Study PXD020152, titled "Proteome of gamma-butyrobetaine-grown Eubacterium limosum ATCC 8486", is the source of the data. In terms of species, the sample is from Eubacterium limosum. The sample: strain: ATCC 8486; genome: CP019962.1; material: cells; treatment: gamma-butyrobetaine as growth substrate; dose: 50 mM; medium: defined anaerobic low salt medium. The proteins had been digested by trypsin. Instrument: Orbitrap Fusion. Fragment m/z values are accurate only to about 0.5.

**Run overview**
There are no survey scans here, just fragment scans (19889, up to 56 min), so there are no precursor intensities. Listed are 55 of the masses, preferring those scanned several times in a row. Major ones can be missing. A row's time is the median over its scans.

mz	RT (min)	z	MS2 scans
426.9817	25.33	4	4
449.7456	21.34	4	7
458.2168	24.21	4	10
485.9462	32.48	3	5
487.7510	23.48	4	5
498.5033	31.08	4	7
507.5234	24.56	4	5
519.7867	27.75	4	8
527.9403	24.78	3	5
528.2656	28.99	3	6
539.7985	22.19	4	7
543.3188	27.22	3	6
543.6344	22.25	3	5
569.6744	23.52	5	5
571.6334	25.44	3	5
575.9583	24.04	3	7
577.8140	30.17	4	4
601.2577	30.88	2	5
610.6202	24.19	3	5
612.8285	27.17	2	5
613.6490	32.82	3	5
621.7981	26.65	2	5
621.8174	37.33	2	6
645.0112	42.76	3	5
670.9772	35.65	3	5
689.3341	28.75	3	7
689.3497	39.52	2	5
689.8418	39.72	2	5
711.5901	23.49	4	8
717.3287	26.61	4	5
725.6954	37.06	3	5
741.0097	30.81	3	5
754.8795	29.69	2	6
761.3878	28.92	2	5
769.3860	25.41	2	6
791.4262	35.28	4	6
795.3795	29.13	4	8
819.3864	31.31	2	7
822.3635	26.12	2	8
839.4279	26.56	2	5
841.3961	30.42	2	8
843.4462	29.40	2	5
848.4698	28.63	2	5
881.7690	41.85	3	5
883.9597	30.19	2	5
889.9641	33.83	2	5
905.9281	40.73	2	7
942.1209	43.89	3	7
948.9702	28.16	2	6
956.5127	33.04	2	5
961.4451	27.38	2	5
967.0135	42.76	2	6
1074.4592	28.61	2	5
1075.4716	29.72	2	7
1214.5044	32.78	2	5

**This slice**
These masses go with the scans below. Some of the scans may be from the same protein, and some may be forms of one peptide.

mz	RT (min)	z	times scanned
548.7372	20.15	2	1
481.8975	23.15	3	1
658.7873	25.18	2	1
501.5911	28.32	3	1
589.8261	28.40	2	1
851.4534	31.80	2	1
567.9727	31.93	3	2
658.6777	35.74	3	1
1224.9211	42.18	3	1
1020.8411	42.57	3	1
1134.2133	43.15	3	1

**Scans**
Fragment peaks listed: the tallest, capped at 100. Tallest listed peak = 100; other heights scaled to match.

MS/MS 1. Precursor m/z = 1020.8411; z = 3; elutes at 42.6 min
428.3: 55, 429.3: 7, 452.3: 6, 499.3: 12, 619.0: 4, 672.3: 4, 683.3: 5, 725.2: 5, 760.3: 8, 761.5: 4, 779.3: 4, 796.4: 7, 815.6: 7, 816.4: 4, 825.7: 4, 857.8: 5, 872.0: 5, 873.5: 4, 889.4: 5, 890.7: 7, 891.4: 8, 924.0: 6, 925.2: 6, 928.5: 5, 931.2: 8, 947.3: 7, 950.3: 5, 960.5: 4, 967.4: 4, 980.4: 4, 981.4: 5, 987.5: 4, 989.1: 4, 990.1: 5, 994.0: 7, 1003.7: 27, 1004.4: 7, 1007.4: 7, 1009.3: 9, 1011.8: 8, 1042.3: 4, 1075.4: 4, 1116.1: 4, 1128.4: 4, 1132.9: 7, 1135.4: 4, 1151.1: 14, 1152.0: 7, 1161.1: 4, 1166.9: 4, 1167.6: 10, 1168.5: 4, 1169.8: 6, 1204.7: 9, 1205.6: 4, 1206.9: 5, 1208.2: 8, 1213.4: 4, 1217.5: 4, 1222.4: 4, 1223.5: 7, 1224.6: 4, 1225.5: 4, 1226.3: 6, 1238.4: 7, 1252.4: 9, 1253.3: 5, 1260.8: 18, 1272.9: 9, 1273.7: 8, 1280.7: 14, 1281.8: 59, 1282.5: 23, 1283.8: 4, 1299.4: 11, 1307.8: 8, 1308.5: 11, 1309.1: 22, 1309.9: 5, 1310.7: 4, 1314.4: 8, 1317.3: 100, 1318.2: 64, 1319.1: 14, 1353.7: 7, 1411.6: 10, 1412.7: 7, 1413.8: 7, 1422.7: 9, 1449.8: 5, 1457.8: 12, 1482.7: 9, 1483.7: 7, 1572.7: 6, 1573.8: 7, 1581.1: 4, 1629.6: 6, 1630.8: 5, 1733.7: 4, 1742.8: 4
First choice: ILGEAQALQDQLMAM[+15.9949]IDQDAENFAPLAK (prob. 90%) or ILGEAQALQDQLM[+15.9949]AMIDQDAENFAPLAK (prob. 10%)
Source protein: Cyclodeaminase/cyclohydrolase family protein (B2M23_04850, A0AAC9QS79)
Interpreted peaks (best match): 428.3 y4, 499.3 y5, 760.3 y7, 889.4 y8, 960.5 y9, 1075.4 y10, 1011.8 y18++, 683.3 b7, 796.4 b8, 1167.6 b11, 1280.7 b12, 1411.6 b13, 1482.7 b14, 1629.6 b15, 1742.8 b16, 1151.1 b21++, 1208.2 b22++, 1281.8 b23++, 1317.3 b24++, 1422.7 b26++, 1457.8 b27++, 1272.9 b23-H2O++, 429.3 y4 M+1, 761.5 y7 M+1, 1168.5 b11 M+1, 1412.7 b13 M+1, 1483.7 b14 M+1, 1630.8 b15 M+1

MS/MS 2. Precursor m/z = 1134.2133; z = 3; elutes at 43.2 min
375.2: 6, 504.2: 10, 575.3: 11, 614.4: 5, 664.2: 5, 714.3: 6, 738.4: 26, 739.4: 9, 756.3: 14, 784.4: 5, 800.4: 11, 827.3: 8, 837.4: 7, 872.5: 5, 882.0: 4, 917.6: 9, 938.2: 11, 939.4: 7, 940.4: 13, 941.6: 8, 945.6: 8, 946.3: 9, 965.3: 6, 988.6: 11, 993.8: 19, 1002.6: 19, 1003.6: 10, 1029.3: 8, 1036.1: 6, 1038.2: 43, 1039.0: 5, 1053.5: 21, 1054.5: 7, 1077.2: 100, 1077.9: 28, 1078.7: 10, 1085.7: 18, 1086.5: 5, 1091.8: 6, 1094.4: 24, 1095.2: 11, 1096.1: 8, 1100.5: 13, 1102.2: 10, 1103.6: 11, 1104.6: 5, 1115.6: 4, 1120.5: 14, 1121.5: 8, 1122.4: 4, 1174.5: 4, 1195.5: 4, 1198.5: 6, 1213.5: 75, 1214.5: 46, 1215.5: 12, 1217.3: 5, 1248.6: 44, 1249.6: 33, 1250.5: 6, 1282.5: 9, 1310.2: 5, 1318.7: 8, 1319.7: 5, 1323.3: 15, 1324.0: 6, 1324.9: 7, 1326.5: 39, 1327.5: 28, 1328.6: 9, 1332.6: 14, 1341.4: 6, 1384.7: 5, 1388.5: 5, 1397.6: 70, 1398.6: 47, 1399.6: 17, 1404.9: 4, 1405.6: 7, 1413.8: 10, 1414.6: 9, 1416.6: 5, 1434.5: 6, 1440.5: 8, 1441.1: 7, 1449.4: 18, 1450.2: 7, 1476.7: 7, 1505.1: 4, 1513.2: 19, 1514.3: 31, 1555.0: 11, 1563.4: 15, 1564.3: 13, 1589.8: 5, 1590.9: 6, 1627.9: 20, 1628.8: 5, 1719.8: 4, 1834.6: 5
First choice: DYVASVENELKPMLEDGIAIC[+57.0215]DTVYAEVEK (prob. 99%)
Source protein: Cyclodeaminase/cyclohydrolase family protein (B2M23_04850, A0AAC9QS79)
Interpreted peaks: 375.2 y3, 504.2 y4, 575.3 y5, 738.4 y6, 837.4 y7, 1053.5 y9, 1213.5 y10, 1326.5 y11, 1397.6 y12, 784.4 y14++, 1077.2 y19++, 1120.5 b10, 1248.6 b11, 1589.8 b14, 917.6 b16++, 946.3 b17++, 1002.6 b18++, 1038.2 b19++, 1094.4 b20++, 1174.5 b21++, 1282.5 b23++, 1332.6 b24++, 1413.8 b25++, 1449.4 b26++, 1563.4 b28++, 1627.9 b29++, 1195.5 y10-H2O, 1310.2 y23-H2O++, 1085.7 b20-H2O++, 1323.3 b24-H2O++, 739.4 y6 M+1, 1054.5 y9 M+1, 1121.5 b10 M+1, 1214.5 y10 M+1, 1249.6 b11 M+1, 1327.5 y11 M+1, 1398.6 y12 M+1

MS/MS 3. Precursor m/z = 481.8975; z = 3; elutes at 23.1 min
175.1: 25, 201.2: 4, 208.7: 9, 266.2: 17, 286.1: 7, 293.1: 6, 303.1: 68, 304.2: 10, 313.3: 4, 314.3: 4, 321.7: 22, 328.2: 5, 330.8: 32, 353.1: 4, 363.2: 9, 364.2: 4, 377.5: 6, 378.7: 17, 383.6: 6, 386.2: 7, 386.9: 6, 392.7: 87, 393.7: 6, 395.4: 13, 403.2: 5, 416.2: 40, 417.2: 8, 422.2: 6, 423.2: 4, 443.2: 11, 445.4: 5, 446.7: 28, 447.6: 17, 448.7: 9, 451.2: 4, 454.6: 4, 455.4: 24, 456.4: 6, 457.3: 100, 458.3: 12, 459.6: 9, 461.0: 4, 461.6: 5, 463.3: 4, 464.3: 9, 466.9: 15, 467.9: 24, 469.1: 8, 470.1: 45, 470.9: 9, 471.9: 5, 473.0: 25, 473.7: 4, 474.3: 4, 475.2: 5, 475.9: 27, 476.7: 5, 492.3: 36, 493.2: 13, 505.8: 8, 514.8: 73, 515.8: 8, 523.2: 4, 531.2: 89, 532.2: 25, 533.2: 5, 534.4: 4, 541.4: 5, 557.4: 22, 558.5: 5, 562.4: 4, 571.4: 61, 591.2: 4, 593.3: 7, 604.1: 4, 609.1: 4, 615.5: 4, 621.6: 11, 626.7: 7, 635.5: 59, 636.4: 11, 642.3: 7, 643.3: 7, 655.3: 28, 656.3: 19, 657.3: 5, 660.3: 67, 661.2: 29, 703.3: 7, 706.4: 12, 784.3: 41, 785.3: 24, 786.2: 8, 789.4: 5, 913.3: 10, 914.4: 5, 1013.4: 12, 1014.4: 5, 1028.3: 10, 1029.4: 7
First choice: KYAEYEEDIQR (prob. 99%)
Source protein: Cyclodeaminase/cyclohydrolase family protein (B2M23_04850, A0AAC9QS79)
Interpreted peaks: 175.1 y1, 303.1 y2, 416.2 y3, 208.7 y3++, 531.2 y4, 266.2 y4++, 660.3 y5, 330.8 y5++, 789.4 y6, 395.4 y6++, 541.4 y8++, 363.2 b3, 492.3 b4, 655.3 b5, 328.2 b5++, 784.3 b6, 392.7 b6++, 913.3 b7, 457.3 b7++, 1028.3 b8, 514.8 b8++, 571.4 b9++, 635.5 b10++, 286.1 y2-NH3, 642.3 y5-H2O, 321.7 y5-H2O++, 475.2 b4-NH3, 475.9 precursor-H2O+++, 417.2 y3 M+1, 493.2 b4 M+1, 532.2 y4 M+1, 661.2 y5 M+1, 785.3 b6 M+1, 914.4 b7 M+1, 1029.4 b8 M+1

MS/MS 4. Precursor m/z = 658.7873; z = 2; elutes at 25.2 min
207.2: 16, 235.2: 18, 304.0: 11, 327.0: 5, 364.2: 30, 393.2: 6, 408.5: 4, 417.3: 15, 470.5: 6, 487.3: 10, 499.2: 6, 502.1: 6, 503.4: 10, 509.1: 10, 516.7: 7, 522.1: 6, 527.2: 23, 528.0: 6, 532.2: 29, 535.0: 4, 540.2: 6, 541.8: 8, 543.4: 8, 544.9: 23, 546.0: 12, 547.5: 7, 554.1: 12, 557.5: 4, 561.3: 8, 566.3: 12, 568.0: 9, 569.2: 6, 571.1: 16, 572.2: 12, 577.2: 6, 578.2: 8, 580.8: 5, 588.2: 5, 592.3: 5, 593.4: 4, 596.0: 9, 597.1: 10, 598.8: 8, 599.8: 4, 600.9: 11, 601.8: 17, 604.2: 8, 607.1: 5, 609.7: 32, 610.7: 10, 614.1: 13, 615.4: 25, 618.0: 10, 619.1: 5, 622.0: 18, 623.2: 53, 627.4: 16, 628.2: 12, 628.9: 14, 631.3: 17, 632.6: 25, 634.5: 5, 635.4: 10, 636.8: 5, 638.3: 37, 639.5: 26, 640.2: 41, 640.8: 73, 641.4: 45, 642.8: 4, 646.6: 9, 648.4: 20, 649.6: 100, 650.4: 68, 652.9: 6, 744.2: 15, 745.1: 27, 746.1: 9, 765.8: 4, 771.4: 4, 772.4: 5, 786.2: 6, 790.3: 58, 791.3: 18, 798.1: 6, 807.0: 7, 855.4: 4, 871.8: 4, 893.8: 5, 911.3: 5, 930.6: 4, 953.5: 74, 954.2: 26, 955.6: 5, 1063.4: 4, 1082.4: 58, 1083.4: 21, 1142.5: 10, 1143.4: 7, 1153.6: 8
First choice: YAEYEEDIQ[+0.9840]R (prob. 98%)
Source protein: Cyclodeaminase/cyclohydrolase family protein (B2M23_04850, A0AAC9QS79)
Interpreted peaks: 304.0 y2, 417.3 y3, 532.2 y4, 790.3 y6, 953.5 y7, 1082.4 y8, 541.8 y8++, 1153.6 y9, 235.2 b2, 364.2 b3, 527.2 b4, 1142.5 b9, 772.4 y6-H2O, 207.2 a2, 499.2 a4, 649.6 precursor-H2O++, 528.0 b4 M+1, 791.3 y6 M+1, 1083.4 y8 M+1, 1143.4 b9 M+1

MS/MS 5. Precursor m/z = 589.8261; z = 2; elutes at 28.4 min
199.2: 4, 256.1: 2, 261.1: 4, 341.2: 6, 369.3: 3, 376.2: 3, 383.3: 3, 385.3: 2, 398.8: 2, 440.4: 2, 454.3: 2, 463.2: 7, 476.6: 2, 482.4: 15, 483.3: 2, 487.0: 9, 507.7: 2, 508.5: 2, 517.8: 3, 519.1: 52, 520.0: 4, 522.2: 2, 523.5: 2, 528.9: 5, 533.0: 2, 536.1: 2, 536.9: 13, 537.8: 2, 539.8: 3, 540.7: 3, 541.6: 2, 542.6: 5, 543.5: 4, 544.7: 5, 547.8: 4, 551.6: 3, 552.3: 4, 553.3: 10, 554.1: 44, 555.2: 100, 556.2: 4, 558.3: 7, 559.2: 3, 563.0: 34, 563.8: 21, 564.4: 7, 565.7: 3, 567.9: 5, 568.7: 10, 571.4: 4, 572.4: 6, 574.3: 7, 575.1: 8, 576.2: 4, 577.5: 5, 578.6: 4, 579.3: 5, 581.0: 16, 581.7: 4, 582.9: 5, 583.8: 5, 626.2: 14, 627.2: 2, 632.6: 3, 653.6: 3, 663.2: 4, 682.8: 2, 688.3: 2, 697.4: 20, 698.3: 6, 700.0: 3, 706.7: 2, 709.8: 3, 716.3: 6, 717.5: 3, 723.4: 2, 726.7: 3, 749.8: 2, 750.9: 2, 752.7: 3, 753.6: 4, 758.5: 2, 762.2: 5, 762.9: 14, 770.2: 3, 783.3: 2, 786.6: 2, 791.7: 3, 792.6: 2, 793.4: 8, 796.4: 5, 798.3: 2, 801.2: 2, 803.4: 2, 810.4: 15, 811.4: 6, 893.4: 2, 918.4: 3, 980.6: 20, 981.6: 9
First choice: VVGLLAYSDNK (prob. 99%)
Source protein: GNAT family N-acetyltransferase (B2M23_02865, A0AAC9W237)
Interpreted peaks: 261.1 y2, 376.2 y3, 463.2 y4, 626.2 y5, 697.4 y6, 810.4 y7, 980.6 y9, 199.2 b2, 369.3 b4, 482.4 b5, 553.3 b6, 803.4 b8, 341.2 a4, 581.0 precursor-H2O++, 483.3 b5 M+1, 627.2 y5 M+1, 698.3 y6 M+1, 811.4 y7 M+1, 981.6 y9 M+1

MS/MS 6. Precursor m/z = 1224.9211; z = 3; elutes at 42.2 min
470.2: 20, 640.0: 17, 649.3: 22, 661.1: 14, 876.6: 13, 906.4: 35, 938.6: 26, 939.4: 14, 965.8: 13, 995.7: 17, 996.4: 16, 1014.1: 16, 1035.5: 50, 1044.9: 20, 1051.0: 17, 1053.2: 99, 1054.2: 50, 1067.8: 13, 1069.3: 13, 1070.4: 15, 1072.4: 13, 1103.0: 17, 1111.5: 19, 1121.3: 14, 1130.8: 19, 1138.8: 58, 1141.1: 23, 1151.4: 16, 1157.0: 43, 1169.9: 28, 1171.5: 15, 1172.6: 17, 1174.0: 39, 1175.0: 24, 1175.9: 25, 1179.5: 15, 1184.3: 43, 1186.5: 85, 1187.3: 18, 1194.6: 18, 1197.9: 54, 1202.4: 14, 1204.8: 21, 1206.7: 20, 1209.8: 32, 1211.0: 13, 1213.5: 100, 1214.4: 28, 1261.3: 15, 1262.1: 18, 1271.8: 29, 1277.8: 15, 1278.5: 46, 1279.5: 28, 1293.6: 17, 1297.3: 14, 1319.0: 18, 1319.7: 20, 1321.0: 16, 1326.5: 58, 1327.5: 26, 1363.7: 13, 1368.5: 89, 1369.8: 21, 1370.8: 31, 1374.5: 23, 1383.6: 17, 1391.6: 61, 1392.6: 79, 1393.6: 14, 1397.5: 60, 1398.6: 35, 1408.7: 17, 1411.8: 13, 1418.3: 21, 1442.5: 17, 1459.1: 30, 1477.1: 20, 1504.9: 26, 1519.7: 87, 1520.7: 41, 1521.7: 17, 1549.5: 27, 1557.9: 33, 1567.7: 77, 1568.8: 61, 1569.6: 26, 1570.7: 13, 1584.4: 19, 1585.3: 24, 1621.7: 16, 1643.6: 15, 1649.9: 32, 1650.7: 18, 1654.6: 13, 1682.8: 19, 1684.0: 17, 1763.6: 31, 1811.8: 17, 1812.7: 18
Against scan 2, this peptide measures about 272.12 Da heavier. Recurring here: scan 2's y10, y11 and y12. Shifted by that mass, divided by the ion's charge: scan 2's b10 to 1392.6 (b12 here), b16++ to 1053.2 (b18++ here), b18++ to 1138.8 (b20++ here), b19++ to 1174.0 (b21++ here), b26++ to 1585.3 (b28++ here).
First choice: DRDYVASVEN[+0.9840]ELKPMLEDGIAIC[+57.0215]DTVYAEVEK (prob. 70%) or DRDYVASVENELKPMLEDGIAIC[+57.0215]DTVYAEVEK as its M+1 isotope (prob. 20%)
Source protein: Cyclodeaminase/cyclohydrolase family protein (B2M23_04850, A0AAC9QS79)
Interpreted peaks (best match): 938.6 y8, 1213.5 y10, 1326.5 y11, 1397.5 y12, 1567.7 y14, 1682.8 y15, 1811.8 y16, 1141.1 y20++, 1197.9 y21++, 1262.1 y22++, 1319.7 y23++, 1477.1 y26++, 1186.5 y31+++, 649.3 b5, 1035.5 b9, 1392.6 b12, 1053.2 b18++, 1138.8 b20++, 1174.0 b21++, 1368.5 b24++, 1585.3 b28++, 1649.9 b29++, 1763.6 b31++, 1374.5 b12-H2O, 1459.1 b26-H2O++, 906.4 b8 or y16++, 939.4 y8 M+1, 1214.4 y10 M+1, 1327.5 y11 M+1, 1393.6 b12 M+1, 1398.6 y12 M+1, 1568.8 y14 M+1, 1812.7 y16 M+1

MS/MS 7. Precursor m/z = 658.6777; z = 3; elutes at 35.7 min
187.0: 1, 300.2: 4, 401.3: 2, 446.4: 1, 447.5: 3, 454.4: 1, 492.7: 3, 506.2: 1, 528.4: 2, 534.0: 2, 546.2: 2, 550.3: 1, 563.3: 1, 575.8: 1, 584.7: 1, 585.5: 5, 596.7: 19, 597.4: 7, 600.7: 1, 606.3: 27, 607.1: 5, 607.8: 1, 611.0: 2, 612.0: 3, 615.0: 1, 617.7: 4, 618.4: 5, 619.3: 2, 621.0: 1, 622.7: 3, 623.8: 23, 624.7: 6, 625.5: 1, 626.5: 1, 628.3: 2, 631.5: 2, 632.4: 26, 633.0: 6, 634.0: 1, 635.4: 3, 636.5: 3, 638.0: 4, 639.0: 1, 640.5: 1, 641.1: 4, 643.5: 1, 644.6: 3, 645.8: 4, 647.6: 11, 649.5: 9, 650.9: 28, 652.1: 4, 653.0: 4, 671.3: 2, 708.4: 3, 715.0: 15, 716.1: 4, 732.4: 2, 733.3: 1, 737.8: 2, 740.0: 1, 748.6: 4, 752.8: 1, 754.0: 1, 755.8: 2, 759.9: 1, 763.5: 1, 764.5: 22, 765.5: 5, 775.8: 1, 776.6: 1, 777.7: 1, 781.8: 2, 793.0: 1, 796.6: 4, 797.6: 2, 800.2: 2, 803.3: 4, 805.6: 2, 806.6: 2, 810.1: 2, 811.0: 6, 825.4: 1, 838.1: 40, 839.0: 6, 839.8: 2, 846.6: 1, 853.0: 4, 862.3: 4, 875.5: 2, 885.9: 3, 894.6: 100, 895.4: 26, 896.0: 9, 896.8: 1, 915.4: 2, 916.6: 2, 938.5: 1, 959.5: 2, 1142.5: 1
First choice: SVLFVSELDNTLLHSDGK (prob. 99%)
Source protein: HAD hydrolase family protein (PTZ04_07990, A0ABT5UMP8)
Interpreted peaks: 492.7 y9++, 671.3 y12++, 715.0 y13++, 764.5 y14++, 838.1 y15++, 894.6 y16++, 596.7 y16+++, 300.2 b3, 623.8 y17-H2O+++, 650.9 b12-H2O++

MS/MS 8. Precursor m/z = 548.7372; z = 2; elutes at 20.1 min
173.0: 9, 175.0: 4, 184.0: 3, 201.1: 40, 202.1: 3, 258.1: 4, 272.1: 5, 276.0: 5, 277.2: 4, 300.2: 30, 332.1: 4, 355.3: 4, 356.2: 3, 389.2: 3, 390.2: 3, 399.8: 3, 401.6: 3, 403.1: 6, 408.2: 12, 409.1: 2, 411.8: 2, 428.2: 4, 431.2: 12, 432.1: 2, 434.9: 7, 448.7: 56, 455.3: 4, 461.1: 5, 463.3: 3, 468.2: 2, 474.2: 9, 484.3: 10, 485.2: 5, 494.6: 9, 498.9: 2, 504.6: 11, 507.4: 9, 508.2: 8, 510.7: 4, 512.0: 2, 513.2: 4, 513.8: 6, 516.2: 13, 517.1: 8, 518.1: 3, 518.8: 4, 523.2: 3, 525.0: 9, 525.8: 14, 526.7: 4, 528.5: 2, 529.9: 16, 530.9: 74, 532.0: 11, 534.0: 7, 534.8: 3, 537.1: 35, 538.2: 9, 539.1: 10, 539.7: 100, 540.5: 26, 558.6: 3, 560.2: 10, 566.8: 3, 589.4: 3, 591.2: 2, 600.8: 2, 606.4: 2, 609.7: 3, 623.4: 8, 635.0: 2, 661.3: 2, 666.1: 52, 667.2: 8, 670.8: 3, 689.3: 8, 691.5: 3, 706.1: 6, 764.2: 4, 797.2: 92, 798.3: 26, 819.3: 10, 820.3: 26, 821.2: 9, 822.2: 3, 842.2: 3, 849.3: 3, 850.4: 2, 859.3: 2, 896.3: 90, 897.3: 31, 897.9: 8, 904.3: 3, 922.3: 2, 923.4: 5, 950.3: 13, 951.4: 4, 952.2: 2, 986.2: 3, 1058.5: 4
First choice: AEVMEEC[+57.0215]TK (prob. 99%)
Source protein: Cyclodeaminase/cyclohydrolase family protein (B2M23_04850, A0AAC9QS79)
Interpreted peaks: 408.2 y3, 537.1 y4, 666.1 y5, 797.2 y6, 896.3 y7, 448.7 y7++, 201.1 b2, 300.2 b3, 431.2 b4, 560.2 b5, 689.3 b6, 849.3 b7, 950.3 b8, 173.0 a2, 272.1 a3, 922.3 a8, 539.7 precursor-H2O++, 409.1 y3 M+1, 432.1 b4 M+1, 538.2 y4 M+1, 667.2 y5 M+1, 798.3 y6 M+1, 850.4 b7 M+1, 897.3 y7 M+1, 951.4 b8 M+1

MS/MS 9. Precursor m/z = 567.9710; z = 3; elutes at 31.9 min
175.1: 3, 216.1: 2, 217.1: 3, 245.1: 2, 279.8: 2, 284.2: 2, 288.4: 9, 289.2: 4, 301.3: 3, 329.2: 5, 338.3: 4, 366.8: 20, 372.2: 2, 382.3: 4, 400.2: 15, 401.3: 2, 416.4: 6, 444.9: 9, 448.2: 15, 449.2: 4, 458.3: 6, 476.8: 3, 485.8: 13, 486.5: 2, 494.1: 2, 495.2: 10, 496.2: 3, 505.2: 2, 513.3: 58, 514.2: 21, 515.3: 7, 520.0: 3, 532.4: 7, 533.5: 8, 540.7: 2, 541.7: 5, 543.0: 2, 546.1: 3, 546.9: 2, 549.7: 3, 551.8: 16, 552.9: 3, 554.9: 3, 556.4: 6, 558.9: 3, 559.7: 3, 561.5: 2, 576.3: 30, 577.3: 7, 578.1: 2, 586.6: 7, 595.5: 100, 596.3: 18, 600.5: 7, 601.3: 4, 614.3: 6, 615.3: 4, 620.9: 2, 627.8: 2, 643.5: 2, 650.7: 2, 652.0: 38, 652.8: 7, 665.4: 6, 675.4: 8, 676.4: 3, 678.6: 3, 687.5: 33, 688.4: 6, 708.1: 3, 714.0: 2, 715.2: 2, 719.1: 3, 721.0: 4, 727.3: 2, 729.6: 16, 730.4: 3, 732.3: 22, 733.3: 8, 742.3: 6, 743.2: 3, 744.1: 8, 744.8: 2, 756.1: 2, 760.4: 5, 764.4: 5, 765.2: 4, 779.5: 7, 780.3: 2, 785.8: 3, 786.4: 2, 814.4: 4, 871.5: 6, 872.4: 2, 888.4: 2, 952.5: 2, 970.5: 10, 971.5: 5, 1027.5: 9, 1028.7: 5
First choice: GSALAISDVGVGVQC[+57.0215]LR (prob. 99%)
Source protein: Cyclodeaminase/cyclohydrolase family protein (B2M23_04850, A0AAC9QS79)
Interpreted peaks: 175.1 y1, 448.2 y3, 576.3 y4, 675.4 y5, 732.3 y6, 366.8 y6++, 888.4 y8, 444.9 y8++, 551.8 y10++, 595.5 y11++, 652.0 y12++, 687.5 y13++, 779.5 y15++, 216.1 b3, 329.2 b4, 400.2 b5, 513.3 b6, 871.5 b10, 970.5 b11, 485.8 b11++, 1027.5 b12, 495.2 b6-H2O, 401.3 b5 M+1, 449.2 y3 M+1, 496.2 b6-H2O M+1, 577.3 y4 M+1, 676.4 y5 M+1, 733.3 y6 M+1, 872.4 b10 M+1, 971.5 b11 M+1, 1028.7 b12 M+1

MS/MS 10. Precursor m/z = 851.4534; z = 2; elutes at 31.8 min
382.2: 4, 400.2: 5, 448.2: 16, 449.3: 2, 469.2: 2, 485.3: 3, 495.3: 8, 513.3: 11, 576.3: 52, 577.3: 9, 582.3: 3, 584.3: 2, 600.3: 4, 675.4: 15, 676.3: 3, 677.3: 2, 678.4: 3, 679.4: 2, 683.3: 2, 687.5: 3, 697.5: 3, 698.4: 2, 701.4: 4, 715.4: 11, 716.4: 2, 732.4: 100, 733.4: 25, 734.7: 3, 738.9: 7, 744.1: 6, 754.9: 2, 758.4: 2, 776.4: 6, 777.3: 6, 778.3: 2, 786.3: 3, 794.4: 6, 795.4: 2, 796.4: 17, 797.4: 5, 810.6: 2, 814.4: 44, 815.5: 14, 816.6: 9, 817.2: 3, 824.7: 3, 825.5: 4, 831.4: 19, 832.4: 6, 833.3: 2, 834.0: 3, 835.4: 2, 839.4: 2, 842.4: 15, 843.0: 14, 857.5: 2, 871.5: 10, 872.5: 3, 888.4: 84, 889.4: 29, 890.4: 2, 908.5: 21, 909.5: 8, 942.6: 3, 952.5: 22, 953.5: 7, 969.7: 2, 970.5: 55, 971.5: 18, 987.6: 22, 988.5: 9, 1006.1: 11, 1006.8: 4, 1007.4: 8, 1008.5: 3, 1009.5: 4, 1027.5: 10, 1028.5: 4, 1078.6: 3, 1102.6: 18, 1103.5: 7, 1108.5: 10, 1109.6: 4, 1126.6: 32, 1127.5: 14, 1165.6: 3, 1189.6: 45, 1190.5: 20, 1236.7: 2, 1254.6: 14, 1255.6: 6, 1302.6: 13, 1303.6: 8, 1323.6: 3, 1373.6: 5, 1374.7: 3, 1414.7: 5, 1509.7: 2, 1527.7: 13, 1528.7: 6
Same neutral mass as scan 9, at another charge and at about the same time. Recurring here: that scan's b10, b11, b12, y3, y4, y5, y6 and y8.
First choice: GSALAISDVGVGVQC[+57.0215]LR (prob. 99%)
Source protein: Cyclodeaminase/cyclohydrolase family protein (B2M23_04850, A0AAC9QS79)
Interpreted peaks: 448.2 y3, 576.3 y4, 675.4 y5, 732.4 y6, 831.4 y7, 888.4 y8, 987.6 y9, 1102.6 y10, 1189.6 y11, 1302.6 y12, 1373.6 y13, 400.2 b5, 513.3 b6, 600.3 b7, 715.4 b8, 814.4 b9, 871.5 b10, 970.5 b11, 1027.5 b12, 1126.6 b13, 1254.6 b14, 1414.7 b15, 1527.7 b16, 382.2 b5-H2O, 495.3 b6-H2O, 582.3 b7-H2O, 697.5 b8-H2O, 796.4 b9-H2O, 952.5 b11-H2O, 1009.5 b12-H2O, 1108.5 b13-H2O, 1236.7 b14-H2O, 1509.7 b16-H2O, 485.3 a6, 942.6 a11, 842.4 precursor-H2O++, 449.3 y3 M+1, 577.3 y4 M+1, 676.3 y5 M+1, 716.4 b8 M+1, 733.4 y6 M+1, 797.4 b9-H2O M+1, 815.5 b9 M+1, 832.4 y7 M+1, 872.5 b10 M+1, 889.4 y8 M+1, 953.5 b11-H2O M+1, 971.5 b11 M+1, 988.5 y9 M+1, 1028.5 b12 M+1, 1103.5 y10 M+1, 1109.6 b13-H2O M+1, 1127.5 b13 M+1, 1190.5 y11 M+1, 1255.6 b14 M+1, 1303.6 y12 M+1, 1374.7 y13 M+1, 1528.7 b16 M+1

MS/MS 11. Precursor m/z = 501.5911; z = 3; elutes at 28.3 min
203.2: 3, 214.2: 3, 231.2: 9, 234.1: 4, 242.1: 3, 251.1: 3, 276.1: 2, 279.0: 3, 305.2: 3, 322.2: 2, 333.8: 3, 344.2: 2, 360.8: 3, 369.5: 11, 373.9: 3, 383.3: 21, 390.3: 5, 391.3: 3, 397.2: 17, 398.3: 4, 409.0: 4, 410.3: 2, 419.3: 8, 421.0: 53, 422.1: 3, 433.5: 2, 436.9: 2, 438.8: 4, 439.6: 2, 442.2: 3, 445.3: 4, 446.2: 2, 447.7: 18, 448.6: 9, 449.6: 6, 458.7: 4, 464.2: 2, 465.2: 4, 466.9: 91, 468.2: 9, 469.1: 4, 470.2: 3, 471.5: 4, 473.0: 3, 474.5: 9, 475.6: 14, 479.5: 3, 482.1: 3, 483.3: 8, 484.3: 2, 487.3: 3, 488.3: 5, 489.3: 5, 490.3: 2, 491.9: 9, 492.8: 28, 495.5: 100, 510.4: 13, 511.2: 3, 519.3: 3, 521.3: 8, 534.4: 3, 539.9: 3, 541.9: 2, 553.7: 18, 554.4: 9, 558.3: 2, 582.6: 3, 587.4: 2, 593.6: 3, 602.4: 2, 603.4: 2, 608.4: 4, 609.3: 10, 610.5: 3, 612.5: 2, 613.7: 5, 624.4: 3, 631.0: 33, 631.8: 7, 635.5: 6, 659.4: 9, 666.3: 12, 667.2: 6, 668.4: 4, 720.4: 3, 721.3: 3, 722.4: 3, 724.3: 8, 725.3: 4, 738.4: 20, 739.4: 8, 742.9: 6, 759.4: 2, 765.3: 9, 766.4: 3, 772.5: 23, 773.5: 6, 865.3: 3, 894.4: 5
First choice: KC[+57.0215]TEFVEVLYSK (prob. 99%)
Source protein: Cyclodeaminase/cyclohydrolase family protein (B2M23_04850, A0AAC9QS79)
Interpreted peaks: 234.1 y2, 397.2 y3, 510.4 y4, 609.3 y5, 738.4 y6, 492.8 y8++, 666.3 b5, 765.3 b6, 383.3 b6++, 894.4 b7, 447.7 b7++, 553.7 b9++, 495.5 precursor-H2O+++, 398.3 y3 M+1, 511.2 y4 M+1, 610.5 y5 M+1, 667.2 b5 M+1, 739.4 y6 M+1, 766.4 b6 M+1

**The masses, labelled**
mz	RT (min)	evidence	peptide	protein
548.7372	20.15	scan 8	AEVMEEC[+57.0215]TK	Cyclodeaminase/cyclohydrolase family protein (A0AAC9QS79)
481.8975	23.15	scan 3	KYAEYEEDIQR	Cyclodeaminase/cyclohydrolase family protein (A0AAC9QS79)
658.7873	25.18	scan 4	YAEYEEDIQ[+0.9840]R	Cyclodeaminase/cyclohydrolase family protein (A0AAC9QS79)
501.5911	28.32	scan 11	KC[+57.0215]TEFVEVLYSK	Cyclodeaminase/cyclohydrolase family protein (A0AAC9QS79)
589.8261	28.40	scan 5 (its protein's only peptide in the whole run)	VVGLLAYSDNK	GNAT family N-acetyltransferase (A0AAC9W237) (rests on one peptide)
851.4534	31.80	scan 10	GSALAISDVGVGVQC[+57.0215]LR	Cyclodeaminase/cyclohydrolase family protein (A0AAC9QS79)
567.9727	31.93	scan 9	GSALAISDVGVGVQC[+57.0215]LR	Cyclodeaminase/cyclohydrolase family protein (A0AAC9QS79)
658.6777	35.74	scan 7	SVLFVSELDNTLLHSDGK	HAD hydrolase family protein (A0ABT5UMP8)
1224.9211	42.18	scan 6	DRDYVASVEN[+0.9840]ELKPMLEDGIAIC[+57.0215]DTVYAEVEK (uncertain)	Cyclodeaminase/cyclohydrolase family protein (A0AAC9QS79)
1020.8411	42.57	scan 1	ILGEAQALQDQLMAM[+15.9949]IDQDAENFAPLAK (site uncertain)	Cyclodeaminase/cyclohydrolase family protein (A0AAC9QS79)
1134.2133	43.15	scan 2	DYVASVENELKPMLEDGIAIC[+57.0215]DTVYAEVEK	Cyclodeaminase/cyclohydrolase family protein (A0AAC9QS79)

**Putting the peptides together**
- Scans 1, 2, 3, 4, 6, 8, 9, 10 and 11: 8 peptides of Cyclodeaminase/cyclohydrolase family protein (B2M23_04850, A0AAC9QS79). These scans cover residues 7-18, 51-89, 105-113, 140-156 and 175-206 of its 209 residues.